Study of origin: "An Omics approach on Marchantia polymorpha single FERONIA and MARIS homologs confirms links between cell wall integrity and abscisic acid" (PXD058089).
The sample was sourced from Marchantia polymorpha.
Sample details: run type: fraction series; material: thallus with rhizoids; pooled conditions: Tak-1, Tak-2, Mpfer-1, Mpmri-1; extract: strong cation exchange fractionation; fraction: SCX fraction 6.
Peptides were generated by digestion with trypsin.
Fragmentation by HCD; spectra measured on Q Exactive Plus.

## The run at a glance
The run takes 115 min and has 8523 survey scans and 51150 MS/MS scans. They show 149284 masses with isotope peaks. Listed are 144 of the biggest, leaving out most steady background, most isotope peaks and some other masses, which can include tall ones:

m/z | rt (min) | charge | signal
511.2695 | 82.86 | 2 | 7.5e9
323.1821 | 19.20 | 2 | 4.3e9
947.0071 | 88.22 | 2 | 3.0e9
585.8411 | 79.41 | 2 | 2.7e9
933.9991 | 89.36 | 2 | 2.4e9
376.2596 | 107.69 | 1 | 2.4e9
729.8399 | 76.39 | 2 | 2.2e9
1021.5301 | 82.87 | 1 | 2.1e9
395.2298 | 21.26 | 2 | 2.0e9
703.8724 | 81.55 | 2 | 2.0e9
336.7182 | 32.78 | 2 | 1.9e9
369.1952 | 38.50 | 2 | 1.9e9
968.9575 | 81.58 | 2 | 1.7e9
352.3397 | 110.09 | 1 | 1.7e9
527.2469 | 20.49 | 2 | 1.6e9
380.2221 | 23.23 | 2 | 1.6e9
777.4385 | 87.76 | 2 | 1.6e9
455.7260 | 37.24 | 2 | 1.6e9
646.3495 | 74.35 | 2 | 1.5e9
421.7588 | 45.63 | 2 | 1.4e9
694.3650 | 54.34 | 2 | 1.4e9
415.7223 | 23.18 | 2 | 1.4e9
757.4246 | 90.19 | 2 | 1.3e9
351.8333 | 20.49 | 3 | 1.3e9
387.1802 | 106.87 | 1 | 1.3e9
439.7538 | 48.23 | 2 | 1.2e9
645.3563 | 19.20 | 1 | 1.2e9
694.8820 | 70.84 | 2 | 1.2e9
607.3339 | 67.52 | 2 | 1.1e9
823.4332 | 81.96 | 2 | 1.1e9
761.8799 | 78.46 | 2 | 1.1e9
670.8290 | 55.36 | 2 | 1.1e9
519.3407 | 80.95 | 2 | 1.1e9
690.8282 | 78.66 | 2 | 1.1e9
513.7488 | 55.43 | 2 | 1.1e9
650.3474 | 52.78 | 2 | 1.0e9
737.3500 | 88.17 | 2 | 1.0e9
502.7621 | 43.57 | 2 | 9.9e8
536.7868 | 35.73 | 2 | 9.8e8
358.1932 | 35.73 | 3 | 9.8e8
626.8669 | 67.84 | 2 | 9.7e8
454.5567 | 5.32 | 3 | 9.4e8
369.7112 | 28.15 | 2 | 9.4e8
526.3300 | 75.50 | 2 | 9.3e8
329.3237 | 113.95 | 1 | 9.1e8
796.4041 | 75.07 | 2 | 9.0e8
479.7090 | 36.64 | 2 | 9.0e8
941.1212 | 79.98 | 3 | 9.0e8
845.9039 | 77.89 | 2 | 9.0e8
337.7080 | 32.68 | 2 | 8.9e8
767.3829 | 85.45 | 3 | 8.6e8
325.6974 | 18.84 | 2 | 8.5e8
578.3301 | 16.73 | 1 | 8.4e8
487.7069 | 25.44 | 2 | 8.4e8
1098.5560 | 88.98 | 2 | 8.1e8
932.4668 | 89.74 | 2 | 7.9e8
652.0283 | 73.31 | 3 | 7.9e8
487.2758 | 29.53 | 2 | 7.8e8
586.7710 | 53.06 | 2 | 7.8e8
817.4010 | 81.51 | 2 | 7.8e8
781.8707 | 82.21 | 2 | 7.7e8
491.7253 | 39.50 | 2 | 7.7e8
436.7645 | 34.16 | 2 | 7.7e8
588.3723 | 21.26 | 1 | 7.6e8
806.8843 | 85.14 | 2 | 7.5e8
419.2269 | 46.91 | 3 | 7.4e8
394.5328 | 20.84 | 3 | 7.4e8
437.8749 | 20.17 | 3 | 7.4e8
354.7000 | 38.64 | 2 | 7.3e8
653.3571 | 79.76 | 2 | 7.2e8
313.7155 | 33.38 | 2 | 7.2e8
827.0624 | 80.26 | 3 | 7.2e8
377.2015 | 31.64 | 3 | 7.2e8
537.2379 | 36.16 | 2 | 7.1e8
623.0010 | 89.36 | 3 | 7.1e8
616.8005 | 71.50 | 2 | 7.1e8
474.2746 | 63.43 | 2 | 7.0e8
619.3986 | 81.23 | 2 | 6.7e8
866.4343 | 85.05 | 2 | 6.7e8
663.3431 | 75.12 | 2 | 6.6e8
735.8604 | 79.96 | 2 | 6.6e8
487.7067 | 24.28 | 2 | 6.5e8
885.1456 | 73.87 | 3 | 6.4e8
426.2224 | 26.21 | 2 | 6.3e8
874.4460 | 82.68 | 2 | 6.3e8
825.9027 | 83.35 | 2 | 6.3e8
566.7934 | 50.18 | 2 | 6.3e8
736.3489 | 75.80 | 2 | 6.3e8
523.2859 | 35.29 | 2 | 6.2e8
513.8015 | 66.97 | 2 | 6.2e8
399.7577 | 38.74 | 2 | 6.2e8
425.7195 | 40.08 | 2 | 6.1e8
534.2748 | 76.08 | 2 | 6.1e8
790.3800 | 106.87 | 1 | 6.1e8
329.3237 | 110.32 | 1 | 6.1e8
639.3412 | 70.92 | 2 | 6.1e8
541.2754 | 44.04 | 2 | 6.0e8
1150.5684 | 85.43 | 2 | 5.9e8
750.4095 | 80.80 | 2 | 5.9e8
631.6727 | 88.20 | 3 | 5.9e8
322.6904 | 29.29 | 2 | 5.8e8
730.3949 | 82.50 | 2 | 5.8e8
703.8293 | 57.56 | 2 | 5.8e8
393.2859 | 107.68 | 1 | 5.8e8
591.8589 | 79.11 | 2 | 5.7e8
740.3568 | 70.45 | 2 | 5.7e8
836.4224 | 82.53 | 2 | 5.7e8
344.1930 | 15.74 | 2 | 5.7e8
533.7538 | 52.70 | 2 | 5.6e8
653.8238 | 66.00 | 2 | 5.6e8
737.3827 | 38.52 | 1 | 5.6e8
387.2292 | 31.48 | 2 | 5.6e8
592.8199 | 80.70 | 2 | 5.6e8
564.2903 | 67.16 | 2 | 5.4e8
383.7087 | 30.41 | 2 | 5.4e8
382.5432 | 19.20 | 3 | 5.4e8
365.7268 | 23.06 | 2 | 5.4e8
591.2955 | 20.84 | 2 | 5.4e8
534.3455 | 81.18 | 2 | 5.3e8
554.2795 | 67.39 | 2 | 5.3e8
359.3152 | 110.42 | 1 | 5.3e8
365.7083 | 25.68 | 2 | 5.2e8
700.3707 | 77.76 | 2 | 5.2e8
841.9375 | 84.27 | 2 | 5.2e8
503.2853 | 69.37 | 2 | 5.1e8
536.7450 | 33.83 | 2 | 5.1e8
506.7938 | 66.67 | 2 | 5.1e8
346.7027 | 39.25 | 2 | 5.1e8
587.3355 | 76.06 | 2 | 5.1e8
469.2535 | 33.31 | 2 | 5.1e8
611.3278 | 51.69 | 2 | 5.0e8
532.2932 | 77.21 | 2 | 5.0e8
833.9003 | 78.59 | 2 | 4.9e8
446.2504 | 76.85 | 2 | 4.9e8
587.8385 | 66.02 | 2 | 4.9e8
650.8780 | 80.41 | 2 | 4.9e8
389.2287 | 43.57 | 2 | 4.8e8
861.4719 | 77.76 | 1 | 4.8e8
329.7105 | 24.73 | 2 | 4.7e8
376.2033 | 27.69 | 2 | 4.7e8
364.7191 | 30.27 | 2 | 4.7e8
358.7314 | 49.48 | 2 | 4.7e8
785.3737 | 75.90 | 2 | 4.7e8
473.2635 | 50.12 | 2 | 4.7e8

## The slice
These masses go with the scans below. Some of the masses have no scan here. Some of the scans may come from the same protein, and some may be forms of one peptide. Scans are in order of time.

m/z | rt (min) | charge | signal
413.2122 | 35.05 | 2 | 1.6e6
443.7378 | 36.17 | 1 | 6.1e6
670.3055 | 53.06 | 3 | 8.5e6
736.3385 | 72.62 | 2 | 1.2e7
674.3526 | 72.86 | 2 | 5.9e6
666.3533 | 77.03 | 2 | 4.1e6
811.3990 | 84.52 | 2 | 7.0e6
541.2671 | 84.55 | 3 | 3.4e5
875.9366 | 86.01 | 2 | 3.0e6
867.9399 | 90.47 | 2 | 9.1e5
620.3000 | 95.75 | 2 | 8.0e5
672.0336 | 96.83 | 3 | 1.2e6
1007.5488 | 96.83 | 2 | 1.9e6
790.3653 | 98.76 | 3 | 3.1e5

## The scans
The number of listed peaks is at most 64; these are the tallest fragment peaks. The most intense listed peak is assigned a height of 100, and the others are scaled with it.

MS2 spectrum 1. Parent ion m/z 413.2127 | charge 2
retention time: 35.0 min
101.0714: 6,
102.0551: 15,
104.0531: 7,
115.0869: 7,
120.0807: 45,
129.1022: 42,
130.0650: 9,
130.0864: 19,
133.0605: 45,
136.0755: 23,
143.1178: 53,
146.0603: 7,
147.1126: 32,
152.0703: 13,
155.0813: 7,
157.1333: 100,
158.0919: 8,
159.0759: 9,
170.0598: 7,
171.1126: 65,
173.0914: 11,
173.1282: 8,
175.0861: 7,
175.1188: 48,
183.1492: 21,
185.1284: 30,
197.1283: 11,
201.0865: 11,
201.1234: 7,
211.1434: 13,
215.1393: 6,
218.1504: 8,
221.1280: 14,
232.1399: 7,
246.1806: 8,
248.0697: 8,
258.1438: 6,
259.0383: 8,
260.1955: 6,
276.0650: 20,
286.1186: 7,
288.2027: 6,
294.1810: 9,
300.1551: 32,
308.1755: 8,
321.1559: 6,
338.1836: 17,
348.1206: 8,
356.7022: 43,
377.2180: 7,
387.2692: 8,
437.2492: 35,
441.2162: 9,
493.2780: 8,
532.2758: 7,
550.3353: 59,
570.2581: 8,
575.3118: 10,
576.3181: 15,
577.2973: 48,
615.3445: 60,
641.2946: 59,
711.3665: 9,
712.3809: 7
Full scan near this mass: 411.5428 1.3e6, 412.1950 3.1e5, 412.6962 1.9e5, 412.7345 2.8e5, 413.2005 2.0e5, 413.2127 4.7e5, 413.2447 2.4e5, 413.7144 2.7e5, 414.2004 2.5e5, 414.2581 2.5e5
Peak assignments: y1 +K (147.1126) | y2 +F (294.1810) | y3 +M[Oxidation] (441.2162) | y4 +E (570.2581) | y5 +A (641.2946) | b2 +AL (185.1284) | y1-18 (129.1022) | y1-17 (130.0864) | y3-64 (377.2180) | y5-64 (577.2973) | a2 (157.1333) | internal AEM[Oxidation] (348.1206) | Imm-E (102.0551) | Imm-M (104.0531) | Imm-F (120.0807)
Suggested sequence: ALAEM[Oxidation]FK (highly likely, 85%); else something unlisted (less likely, 15%)

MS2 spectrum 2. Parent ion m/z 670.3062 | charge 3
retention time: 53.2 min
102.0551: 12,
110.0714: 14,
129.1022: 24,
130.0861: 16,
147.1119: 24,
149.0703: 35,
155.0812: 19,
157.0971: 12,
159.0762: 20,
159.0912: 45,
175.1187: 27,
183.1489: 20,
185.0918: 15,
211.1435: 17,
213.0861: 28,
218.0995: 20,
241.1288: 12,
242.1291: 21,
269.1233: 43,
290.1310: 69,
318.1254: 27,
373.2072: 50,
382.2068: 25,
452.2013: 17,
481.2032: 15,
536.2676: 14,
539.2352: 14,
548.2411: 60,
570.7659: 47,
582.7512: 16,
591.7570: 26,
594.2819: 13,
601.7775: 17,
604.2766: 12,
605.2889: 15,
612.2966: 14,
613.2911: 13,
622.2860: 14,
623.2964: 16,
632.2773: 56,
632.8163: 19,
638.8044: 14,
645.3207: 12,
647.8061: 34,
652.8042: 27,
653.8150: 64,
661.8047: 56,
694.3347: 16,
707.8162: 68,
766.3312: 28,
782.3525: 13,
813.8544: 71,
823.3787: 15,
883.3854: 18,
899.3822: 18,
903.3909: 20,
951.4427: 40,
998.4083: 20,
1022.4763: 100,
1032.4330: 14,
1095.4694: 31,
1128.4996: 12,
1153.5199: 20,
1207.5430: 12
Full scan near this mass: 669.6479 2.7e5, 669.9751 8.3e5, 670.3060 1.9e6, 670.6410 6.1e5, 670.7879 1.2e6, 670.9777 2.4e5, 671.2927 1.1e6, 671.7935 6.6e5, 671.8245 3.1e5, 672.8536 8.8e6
Peak assignments: y1 +K (147.1119) | y5 (622.2860) | y7 +GS (766.3312) | y8 +H (903.3909) | y8^2 (452.2013) | y9 +E (1032.4330) | y11^2 +AV (601.7775) | y13^2 +PD (707.8162) | y15^2 +PD (813.8544) | y17^2 +GN (899.3822) | y18^3 +P (632.2773) | b2 +LP (211.1435) | b4 +GN (382.2068) | b6 +PD (594.2819) | y1-18 (129.1022) | y1-17 (130.0861) | y5-18 (604.2766) | a2 (183.1489) | internal PGN (269.1233) | internal PGNPD (481.2032) | Imm-E (102.0551) | Imm-H (110.0714)
Suggested sequence: LPGNPDPDAVEHGSSDC[Carbamidomethyl]LK selected as M+1 (almost certain, 99%)

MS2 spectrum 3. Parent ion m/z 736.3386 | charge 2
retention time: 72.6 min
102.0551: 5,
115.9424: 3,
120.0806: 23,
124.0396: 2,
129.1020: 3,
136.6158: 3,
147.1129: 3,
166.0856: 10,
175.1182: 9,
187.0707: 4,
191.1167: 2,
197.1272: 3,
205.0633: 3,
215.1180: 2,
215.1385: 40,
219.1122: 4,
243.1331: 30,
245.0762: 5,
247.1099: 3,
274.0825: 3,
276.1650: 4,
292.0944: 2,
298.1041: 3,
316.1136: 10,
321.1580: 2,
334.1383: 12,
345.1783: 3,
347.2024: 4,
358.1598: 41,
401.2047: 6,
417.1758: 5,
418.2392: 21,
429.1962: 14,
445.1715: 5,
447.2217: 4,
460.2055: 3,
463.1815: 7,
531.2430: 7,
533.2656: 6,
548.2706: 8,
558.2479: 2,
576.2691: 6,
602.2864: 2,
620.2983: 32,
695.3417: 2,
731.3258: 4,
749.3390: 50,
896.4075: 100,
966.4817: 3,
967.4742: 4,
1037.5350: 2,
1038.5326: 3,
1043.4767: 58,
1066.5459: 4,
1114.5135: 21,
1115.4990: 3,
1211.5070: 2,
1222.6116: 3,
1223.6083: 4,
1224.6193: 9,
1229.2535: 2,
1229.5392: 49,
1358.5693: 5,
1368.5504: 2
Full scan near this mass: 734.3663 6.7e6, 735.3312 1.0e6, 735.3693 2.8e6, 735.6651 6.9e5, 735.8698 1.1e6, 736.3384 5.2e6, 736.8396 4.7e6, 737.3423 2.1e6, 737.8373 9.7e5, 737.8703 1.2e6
Peak assignments: y1 +R (175.1182) | y2 +T (276.1650) | y3 +A (347.2024) | y4 +A (418.2392) | y5 +D (533.2656) | y6 +S (620.2983) | y7 +E (749.3390) | y8 +F (896.4075) | y9 +F (1043.4767) | y10 +A (1114.5135) | y11 +D (1229.5392) | y12 +E (1358.5693) | b2 +LE (243.1331) | b3 +D (358.1598) | b4 +A (429.1962) | b5 +F (576.2691) | y6-18 (602.2864) | y7-18 (731.3258) | b5-18 (558.2479) | a2 (215.1385) | a4 (401.2047) | a5 (548.2706) | internal DA (187.0707) | internal AF-28 (191.1167) | internal AF (219.1122) | internal ED (245.0762) | internal EDA-18 (298.1041) | internal EDA (316.1136) | internal DAF (334.1383) | internal EDAF (463.1815) | Imm-E (102.0551) | Imm-F (120.0806)
Suggested sequence: LEDAFFESDAATR (almost certain, 99%)

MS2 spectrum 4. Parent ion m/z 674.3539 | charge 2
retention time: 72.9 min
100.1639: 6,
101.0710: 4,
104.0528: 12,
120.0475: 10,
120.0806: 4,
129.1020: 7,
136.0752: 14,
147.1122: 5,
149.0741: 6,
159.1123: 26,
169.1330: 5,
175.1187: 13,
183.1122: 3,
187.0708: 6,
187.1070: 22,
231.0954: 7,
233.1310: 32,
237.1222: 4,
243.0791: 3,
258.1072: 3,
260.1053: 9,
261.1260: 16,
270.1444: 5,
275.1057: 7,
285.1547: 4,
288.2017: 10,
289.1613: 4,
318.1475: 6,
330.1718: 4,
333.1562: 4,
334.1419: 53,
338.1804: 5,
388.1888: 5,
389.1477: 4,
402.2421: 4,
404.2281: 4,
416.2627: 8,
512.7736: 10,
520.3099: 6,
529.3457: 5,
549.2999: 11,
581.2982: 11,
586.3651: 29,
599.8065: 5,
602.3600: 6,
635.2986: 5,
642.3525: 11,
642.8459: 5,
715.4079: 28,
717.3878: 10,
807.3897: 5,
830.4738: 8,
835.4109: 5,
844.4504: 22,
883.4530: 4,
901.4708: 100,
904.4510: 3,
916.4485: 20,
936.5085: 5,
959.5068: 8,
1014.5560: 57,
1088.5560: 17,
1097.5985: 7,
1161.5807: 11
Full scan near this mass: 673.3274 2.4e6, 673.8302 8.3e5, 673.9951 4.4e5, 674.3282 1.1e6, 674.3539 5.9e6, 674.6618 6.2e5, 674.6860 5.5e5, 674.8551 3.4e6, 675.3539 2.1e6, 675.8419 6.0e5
Peak assignments: y1 +R (175.1187) | y2 +L (288.2017) | y3 +Q (416.2627) | y4 +L (529.3457) | y5 +G (586.3651) | y6 +E (715.4079) | y7 +E (844.4504) | y8 +G (901.4708) | y9 +L (1014.5560) | y10 +M[Oxidation] (1161.5807) | y10^2 (581.2982) | b2 +SV (187.1070) | b3 +M[Oxidation] (334.1419) | y8-18 (883.4530) | y10-64 (1097.5985) | y10-64^2 (549.2999) | b3-64 (270.1444) | a2 (159.1123) | precursor-64^2 (642.3525) | internal GE (187.0708) | internal M[Oxidation]L-28 (233.1310) | internal M[Oxidation]L (261.1260) | internal M[Oxidation]LG (318.1475) | Imm-Q (101.0710) | Imm-M (104.0528)
Suggested sequence: SVM[Oxidation]LGEEGLQLR (almost certain, 99%)

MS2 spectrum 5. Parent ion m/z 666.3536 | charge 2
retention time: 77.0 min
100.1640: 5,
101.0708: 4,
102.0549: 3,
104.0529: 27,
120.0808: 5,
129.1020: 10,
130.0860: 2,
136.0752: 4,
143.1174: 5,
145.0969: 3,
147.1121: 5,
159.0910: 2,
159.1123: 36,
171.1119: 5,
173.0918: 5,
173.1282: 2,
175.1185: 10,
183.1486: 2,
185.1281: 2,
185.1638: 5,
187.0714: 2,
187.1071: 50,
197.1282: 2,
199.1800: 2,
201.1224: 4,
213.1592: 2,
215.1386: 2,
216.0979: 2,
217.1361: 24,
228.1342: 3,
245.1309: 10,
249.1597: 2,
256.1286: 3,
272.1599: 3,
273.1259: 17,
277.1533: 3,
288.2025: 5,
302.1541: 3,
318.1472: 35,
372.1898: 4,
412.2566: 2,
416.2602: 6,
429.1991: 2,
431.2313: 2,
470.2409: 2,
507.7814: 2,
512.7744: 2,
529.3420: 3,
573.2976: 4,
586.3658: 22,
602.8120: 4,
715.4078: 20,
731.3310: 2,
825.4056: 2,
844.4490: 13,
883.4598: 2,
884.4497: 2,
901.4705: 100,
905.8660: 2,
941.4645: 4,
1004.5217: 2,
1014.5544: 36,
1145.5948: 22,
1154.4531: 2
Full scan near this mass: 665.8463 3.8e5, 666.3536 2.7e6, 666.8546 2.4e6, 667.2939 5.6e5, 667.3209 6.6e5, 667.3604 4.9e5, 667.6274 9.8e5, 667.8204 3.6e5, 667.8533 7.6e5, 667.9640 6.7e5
Compared with scan 4, this peptide measures about 16.00 Da lighter. Shared peaks include that scan's y2, y3, y4, y5, y6, y7, y8 and y9. Moved by the same mass, divided by the ion's charge: that scan's b3 to 318.1472, y10 to 1145.5948, y10^2 to 573.2976.
Peak assignments: y1 +R (175.1185) | y2 +L (288.2025) | y3 +Q (416.2602) | y4 +L (529.3420) | y5 +G (586.3658) | y6 +E (715.4078) | y7 +E (844.4490) | y8 +G (901.4705) | y9 +L (1014.5544) | y9^2 (507.7814) | y10 +M (1145.5948) | y10^2 (573.2976) | b2 +SV (187.1071) | b3 +M (318.1472) | b4 +L (431.2313) | y8-18 (883.4598) | y8-17 (884.4497) | b5-18 (470.2409) | a2 (159.1123) | internal LG-28 (143.1174) | internal LG (171.1119) | internal GE (187.0714) | internal ML-28 (217.1361) | internal ML (245.1309) | internal MLG (302.1541) | internal GLQL (412.2566) | internal LGEE (429.1991) | Imm-Q (101.0708) | Imm-E (102.0549) | Imm-M (104.0529)
Suggested sequence: SVMLGEEGLQLR (almost certain, 99%)

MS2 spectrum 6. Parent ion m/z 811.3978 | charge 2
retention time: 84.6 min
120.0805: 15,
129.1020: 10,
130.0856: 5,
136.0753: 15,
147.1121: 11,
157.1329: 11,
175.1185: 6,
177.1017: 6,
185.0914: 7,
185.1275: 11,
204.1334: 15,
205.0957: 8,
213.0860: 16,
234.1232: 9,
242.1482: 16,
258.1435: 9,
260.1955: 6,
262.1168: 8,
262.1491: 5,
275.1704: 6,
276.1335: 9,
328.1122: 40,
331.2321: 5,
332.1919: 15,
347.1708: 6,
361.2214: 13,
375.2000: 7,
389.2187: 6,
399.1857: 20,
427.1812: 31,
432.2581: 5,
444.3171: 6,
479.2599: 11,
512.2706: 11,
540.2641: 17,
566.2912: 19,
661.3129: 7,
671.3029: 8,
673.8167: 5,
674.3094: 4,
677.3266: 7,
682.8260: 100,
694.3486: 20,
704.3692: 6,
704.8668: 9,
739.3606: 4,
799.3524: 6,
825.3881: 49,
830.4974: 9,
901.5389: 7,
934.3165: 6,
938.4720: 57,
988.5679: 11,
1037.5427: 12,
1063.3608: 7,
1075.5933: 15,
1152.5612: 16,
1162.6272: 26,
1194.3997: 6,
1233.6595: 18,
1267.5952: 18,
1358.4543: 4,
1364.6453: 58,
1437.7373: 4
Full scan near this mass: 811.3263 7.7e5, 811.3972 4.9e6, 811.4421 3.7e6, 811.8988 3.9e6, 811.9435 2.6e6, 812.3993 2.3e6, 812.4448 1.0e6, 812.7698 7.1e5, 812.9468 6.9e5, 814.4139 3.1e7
Peak assignments: y1 +K (147.1121) | y2 +G (204.1334) | y3 +A (275.1704) | y4 +G (332.1919) | y5 +F (479.2599) | y6 +S (566.2912) | y7 +Q (694.3486) | y8 +M (825.3881) | y9 +L (938.4720) | y10 +V (1037.5427) | y11 +D (1152.5612) | y12 +D (1267.5952) | y13 +P (1364.6453) | y13^2 (682.8260) | y14^2 +I (739.3606) | b3 +SGI (258.1435) | y1-18 (129.1020) | y1-17 (130.0856) | y7-17 (677.3266) | y13-18^2 (673.8167) | y13-17^2 (674.3094) | internal FG-28 (177.1017) | internal PD-28 (185.0914) | internal FG (205.0957) | internal PD (213.0860) | internal FGA (276.1335) | internal PDD (328.1122) | internal PDDV (427.1812) | internal PDDVL (540.2641) | internal PDDVLM (671.3029) | Imm-F (120.0805)
Suggested sequence: SGIPDDVLMQSFGAGK (almost certain, 99%)

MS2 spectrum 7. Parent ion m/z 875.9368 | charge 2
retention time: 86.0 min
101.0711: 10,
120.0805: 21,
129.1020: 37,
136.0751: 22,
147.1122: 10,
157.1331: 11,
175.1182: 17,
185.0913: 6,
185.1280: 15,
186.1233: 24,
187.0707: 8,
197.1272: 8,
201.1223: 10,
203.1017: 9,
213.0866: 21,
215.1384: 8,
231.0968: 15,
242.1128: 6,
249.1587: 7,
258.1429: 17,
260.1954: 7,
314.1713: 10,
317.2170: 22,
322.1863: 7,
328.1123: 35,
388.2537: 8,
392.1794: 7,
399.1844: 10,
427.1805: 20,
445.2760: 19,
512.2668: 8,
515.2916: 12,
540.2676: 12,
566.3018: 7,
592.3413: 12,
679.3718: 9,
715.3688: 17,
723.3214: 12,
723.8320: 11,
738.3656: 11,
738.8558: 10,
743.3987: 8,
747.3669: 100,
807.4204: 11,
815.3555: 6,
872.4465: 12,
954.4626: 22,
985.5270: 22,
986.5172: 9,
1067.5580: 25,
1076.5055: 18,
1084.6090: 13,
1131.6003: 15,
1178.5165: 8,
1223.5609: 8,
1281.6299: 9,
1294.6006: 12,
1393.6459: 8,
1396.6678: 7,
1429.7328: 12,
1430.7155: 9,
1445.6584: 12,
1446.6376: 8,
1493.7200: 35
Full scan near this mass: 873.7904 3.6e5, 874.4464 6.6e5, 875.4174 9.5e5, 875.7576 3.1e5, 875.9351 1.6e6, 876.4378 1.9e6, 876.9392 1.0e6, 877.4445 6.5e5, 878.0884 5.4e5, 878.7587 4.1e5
Against scan 6, the neutral mass is about 129.08 Da heavier. Shared peaks include that scan's b3. Moved by the same mass: that scan's y8 to 954.4626 (y9 here), y9 to 1067.5580 (y10 here), y11 to 1281.6299 (y12 here), y12 to 1396.6678 (y13 here), y13 to 1493.7200 (y14 here).
Peak assignments: y2 +KL (260.1954) | y3 +G (317.2170) | y4 +A (388.2537) | y5 +G (445.2760) | y6 +F (592.3413) | y7 +S (679.3718) | y8 +Q (807.4204) | y9 +M[Oxidation] (954.4626) | y10 +L (1067.5580) | y12 +DV (1281.6299) | y13 +D (1396.6678) | y14 +P (1493.7200) | y14^2 (747.3669) | b3 +SGI (258.1429) | y14-64^2 (715.3688) | y14-18^2 (738.3656) | y14-17^2 (738.8558) | internal PDD (328.1123) | internal PDDV (427.1805) | Imm-Q (101.0711) | Imm-F (120.0805)
Suggested sequence: SGIPDDVLM[Oxidation]QSFGAGKL (almost certain, 99%)

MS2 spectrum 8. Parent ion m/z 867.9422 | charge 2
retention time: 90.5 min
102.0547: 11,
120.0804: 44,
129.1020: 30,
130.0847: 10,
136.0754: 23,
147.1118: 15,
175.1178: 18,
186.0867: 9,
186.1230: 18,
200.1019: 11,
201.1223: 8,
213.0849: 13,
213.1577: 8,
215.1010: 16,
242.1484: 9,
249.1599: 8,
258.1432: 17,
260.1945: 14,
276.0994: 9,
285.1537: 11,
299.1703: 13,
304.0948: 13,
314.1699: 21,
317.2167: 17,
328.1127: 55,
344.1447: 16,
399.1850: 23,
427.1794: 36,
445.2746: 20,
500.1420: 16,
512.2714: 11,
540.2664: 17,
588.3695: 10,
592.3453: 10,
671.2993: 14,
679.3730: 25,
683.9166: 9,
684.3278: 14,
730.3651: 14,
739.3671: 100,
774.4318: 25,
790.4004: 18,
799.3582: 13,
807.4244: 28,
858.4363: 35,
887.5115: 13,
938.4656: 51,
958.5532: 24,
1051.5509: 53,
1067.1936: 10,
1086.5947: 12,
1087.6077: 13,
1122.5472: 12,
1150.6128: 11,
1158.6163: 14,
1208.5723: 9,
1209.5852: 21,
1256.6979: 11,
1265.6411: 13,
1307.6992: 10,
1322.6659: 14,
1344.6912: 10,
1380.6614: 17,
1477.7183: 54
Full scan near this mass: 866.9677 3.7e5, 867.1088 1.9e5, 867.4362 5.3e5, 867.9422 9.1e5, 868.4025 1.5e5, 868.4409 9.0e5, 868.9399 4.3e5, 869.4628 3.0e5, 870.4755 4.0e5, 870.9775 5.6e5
Compared with scan 7, the neutral mass is about 15.99 Da lighter. Recurring here: scan 7's b3, y2, y3, y5, y6, y7 and y8. Moved by the same mass: that scan's y9 to 938.4656, y10 to 1051.5509, y12 to 1265.6411, y13 to 1380.6614, y14 to 1477.7183.
Peak assignments: y2 +KL (260.1945) | y3 +G (317.2167) | y5 +GA (445.2746) | y6 +F (592.3453) | y7 +S (679.3730) | y8 +Q (807.4244) | y9 +M (938.4656) | y10 +L (1051.5509) | y11 +V (1150.6128) | y12 +D (1265.6411) | y13 +D (1380.6614) | y14 +P (1477.7183) | y14^2 (739.3671) | b3 +SGI (258.1432) | b7 (684.3278) | y8-17 (790.4004) | y14-18^2 (730.3651) | internal GAG (186.0867) | internal GK (186.1230) | internal PD (213.0849) | internal VL (213.1577) | internal DV (215.1010) | internal PDD (328.1127) | internal PDDV (427.1794) | internal PDDVLM (671.2993) | Imm-F (120.0804)
Suggested sequence: SGIPDDVLMQSFGAGKL (almost certain, 99%)

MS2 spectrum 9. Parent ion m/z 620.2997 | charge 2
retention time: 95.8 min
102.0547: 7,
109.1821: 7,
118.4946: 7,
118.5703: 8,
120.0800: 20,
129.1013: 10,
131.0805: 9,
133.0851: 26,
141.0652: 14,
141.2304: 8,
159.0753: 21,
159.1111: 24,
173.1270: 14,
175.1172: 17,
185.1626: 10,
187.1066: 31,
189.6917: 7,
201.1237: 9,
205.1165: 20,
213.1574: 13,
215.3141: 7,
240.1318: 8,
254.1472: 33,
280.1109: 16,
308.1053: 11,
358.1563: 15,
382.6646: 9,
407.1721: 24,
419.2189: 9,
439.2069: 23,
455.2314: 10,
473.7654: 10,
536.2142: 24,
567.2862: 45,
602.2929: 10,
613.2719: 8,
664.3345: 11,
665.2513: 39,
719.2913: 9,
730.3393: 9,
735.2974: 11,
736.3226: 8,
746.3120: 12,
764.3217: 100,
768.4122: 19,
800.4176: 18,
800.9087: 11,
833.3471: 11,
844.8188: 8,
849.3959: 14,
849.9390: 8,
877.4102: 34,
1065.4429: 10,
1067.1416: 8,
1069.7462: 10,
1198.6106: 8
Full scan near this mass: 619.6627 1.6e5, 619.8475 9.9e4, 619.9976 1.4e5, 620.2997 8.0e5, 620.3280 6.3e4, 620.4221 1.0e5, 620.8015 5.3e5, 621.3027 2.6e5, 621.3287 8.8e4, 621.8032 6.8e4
Peak assignments: y2 +VS (205.1165) | b2 +C[Carbamidomethyl]F (308.1053) | b3 +V (407.1721) | b4 +E (536.2142) | b5 +E (665.2513) | b6 +V (764.3217) | b7 +L (877.4102) | y2-18 (187.1066) | b6-18 (746.3120) | a2 (280.1109) | internal VEE (358.1563) | Imm-E (102.0547) | Imm-F (120.0800)
Suggested sequence: C[Carbamidomethyl]FVEEVLASVS (almost certain, 99%)

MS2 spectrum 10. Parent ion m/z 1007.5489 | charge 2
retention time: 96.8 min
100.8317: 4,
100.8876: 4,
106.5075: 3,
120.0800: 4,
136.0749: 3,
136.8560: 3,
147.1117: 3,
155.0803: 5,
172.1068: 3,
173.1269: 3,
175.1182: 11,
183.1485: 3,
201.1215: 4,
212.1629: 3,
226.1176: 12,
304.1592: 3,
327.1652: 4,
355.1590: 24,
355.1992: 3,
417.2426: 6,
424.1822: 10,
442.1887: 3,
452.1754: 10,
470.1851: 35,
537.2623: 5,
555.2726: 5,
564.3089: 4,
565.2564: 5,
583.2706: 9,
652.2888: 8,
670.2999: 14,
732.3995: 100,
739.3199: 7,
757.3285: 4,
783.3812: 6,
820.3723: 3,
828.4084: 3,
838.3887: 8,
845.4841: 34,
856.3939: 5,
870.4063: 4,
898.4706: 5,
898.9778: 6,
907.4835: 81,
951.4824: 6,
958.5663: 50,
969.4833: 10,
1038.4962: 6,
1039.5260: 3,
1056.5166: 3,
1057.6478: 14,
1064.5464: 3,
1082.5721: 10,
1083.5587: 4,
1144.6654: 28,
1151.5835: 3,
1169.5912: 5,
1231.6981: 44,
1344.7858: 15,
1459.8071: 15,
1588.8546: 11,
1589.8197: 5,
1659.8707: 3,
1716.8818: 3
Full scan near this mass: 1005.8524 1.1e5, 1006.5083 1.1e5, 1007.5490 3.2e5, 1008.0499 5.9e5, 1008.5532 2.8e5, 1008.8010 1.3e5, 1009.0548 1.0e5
Peak assignments: y1 +R (175.1182) | y2 +E (304.1592) | y3 +I (417.2426) | y4 +F (564.3089) | y6 +PA (732.3995) | y7 +L (845.4841) | y8 +L (958.5663) | y9 +V (1057.6478) | y10 +S (1144.6654) | y11 +S (1231.6981) | y12 +L (1344.7858) | y13 +D (1459.8071) | y14 +E (1588.8546) | y15 +A (1659.8707) | y17^2 +PG (907.4835) | b2 +LS (201.1215) | b4 +PG (355.1992) | b6 +AE (555.2726) | b7 +D (670.2999) | b8 +L (783.3812) | b9 +S (870.4063) | b11 +SV (1056.5166) | b12 +L (1169.5912) | y17-18^2 (898.4706) | y17-17^2 (898.9778) | b6-18 (537.2623) | b7-18 (652.2888) | b11-18 (1038.4962) | b12-18 (1151.5835) | a2 (173.1269) | internal PG (155.0803) | internal PGA (226.1176) | internal PGAE (355.1590) | internal PGAED (470.1851) | internal PGAEDL (583.2706) | Imm-F (120.0800)
Suggested sequence: LSPGAEDLSSVLLPAFIER (almost certain, 99%)

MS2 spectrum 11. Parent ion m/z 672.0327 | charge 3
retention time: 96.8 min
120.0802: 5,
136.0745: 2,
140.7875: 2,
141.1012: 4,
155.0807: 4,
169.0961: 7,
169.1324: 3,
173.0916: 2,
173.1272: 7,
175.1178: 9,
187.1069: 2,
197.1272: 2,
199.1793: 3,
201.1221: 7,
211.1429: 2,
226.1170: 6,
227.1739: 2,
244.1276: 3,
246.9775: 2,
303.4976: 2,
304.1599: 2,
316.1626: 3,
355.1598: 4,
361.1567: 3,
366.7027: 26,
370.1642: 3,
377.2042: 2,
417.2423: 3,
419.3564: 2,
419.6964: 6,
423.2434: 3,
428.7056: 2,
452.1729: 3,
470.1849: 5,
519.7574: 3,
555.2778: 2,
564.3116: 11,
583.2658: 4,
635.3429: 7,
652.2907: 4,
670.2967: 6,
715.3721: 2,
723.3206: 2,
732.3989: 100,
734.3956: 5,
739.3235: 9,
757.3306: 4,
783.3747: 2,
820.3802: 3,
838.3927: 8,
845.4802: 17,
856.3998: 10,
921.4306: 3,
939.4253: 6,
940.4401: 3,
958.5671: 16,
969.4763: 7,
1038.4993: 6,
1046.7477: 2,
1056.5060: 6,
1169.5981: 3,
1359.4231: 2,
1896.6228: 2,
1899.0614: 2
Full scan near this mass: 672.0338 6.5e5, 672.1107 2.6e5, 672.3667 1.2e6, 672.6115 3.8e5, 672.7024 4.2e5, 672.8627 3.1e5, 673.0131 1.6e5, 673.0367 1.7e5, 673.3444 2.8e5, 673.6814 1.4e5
Same neutral mass as scan 10, in a different charge state and at about the same time. The peaks in common include that scan's b12, y1, y2, y3, y4, y6, y7 and y8.
Peak assignments: y1 +R (175.1178) | y2 +E (304.1599) | y3 +I (417.2423) | y4 +F (564.3116) | y5 +A (635.3429) | y6 +P (732.3989) | y6^2 (366.7027) | y7 +L (845.4802) | y7^2 (423.2434) | y8 +L (958.5671) | b2 +LS (201.1221) | b6 (555.2778) | b7 +D (670.2967) | b8 +L (783.3747) | b11 +SSV (1056.5060) | b12 +L (1169.5981) | y6-17 (715.3721) | b7-18 (652.2907) | b10-18 (939.4253) | b11-18 (1038.4993) | a2 (173.1272) | internal PA-28 (141.1012) | internal PG (155.0807) | internal PA (169.0961) | internal SV (187.1069) | internal LL-28 (199.1793) | internal LP (211.1429) | internal PGA (226.1170) | internal LL (227.1739) | internal PAF (316.1626) | internal PGAE (355.1598) | internal PGAED (470.1849) | internal PGAEDL (583.2658) | Imm-F (120.0802)
Suggested sequence: LSPGAEDLSSVLLPAFIER (almost certain, 99%)

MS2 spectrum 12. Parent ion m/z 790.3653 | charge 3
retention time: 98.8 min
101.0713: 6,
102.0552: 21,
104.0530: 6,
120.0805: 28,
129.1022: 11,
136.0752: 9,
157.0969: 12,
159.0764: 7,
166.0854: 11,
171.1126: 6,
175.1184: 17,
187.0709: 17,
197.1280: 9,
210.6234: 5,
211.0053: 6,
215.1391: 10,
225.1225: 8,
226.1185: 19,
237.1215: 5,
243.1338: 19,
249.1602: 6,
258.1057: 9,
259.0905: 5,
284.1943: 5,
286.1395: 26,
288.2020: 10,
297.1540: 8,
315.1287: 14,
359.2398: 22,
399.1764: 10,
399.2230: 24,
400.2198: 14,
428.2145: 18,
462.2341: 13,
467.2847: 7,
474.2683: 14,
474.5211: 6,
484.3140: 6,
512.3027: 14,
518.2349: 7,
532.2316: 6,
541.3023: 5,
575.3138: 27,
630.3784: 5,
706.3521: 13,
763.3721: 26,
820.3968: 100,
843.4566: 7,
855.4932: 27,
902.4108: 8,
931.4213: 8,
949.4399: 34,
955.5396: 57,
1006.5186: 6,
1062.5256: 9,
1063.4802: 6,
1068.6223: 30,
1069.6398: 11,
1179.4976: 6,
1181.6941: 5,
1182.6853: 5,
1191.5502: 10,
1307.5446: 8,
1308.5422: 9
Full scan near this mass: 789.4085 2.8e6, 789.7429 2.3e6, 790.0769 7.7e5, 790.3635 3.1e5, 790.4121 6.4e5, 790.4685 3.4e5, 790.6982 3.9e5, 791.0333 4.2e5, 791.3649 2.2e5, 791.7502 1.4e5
Peak assignments: y1 +R (175.1184) | y2 +L (288.2020) | y3 +A (359.2398) | y4 +D (474.2683) | y5 +T (575.3138) | y6 +M (706.3521) | y7 +G (763.3721) | y8 +G (820.3968) | y9 +E (949.4399) | y10 +L (1062.5256) | y11 +E (1191.5502) | b2 +DA (187.0709) | b3 +A (258.1057) | b4 +G (315.1287) | b5 +L (428.2145) | b6 +L (541.3023) | b9 +C[Carbamidomethyl]NS (902.4108) | b12 +FEE (1307.5446) | y9-18 (931.4213) | a2 (159.0764) | a5 (400.2198) | internal GL (171.1126) | internal EL-28 (215.1391) | internal EL-18 (225.1225) | internal EL (243.1338) | internal EE (259.0905) | internal GLL (284.1943) | Imm-E (102.0552) | Imm-M (104.0530) | Imm-F (120.0805) | b12 13C (1308.5422)
Suggested sequence: DAAGLLC[Carbamidomethyl]NSFEELEGGMTDALR (almost certain, 99%)
Likely co-fragmented peptide: GVELILPIDILAADK, charge 2, m/z 790.47; its peaks: b2 (157.0969) | b3 (286.1395) | b4 (399.2230) | y6 (630.3784) | y9 (955.5396) | y10 (1068.6223)

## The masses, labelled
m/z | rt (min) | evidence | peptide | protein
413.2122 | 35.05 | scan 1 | ALAEM[Oxidation]FK | Glycosyltransferase (A0A176VB69)
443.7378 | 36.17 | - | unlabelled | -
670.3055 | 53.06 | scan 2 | LPGNPDPDAVEHGSSDC[Carbamidomethyl]LK selected as M+1 | Glycosyltransferase (A0A176VB69)
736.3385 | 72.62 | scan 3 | LEDAFFESDAATR | Glycosyltransferase (A0A176VB69)
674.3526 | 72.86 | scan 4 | SVM[Oxidation]LGEEGLQLR | Glycosyltransferase (A0A176VB69)
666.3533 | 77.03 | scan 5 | SVMLGEEGLQLR | Glycosyltransferase (A0A176VB69)
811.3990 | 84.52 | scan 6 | SGIPDDVLMQSFGAGK | Cupin type-1 domain-containing protein (A0A176VQJ5)
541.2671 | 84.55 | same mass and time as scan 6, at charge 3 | SGIPDDVLMQSFGAGK | Cupin type-1 domain-containing protein (A0A176VQJ5)
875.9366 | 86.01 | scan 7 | SGIPDDVLM[Oxidation]QSFGAGKL | Cupin type-1 domain-containing protein (A0A176VQJ5)
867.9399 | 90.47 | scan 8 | SGIPDDVLMQSFGAGKL | Cupin type-1 domain-containing protein (A0A176VQJ5)
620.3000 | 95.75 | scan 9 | C[Carbamidomethyl]FVEEVLASVS | Glycosyltransferase (A0A176VB69)
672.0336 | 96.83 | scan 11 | LSPGAEDLSSVLLPAFIER | Glycosyltransferase (A0A176VB69)
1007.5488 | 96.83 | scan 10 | LSPGAEDLSSVLLPAFIER | Glycosyltransferase (A0A176VB69)
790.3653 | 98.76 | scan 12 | DAAGLLC[Carbamidomethyl]NSFEELEGGMTDALR | Glycosyltransferase (A0A176VB69)

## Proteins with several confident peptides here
- Scans 1, 2, 3, 4, 5, 9, 10, 11 and 12: 7 peptides of Glycosyltransferase (AXG93_406s1040, A0A176VB69). These scans cover residues 69-81, 198-219, 244-262, 308-326, 439-445, 468-479 and 505-515 of its 515 residues.
- Scans 6, 7 and 8: 2 peptides of Cupin type-1 domain-containing protein (AXG93_1953s1400, A0A176VQJ5). These scans cover residues 359-375 of its 386 residues.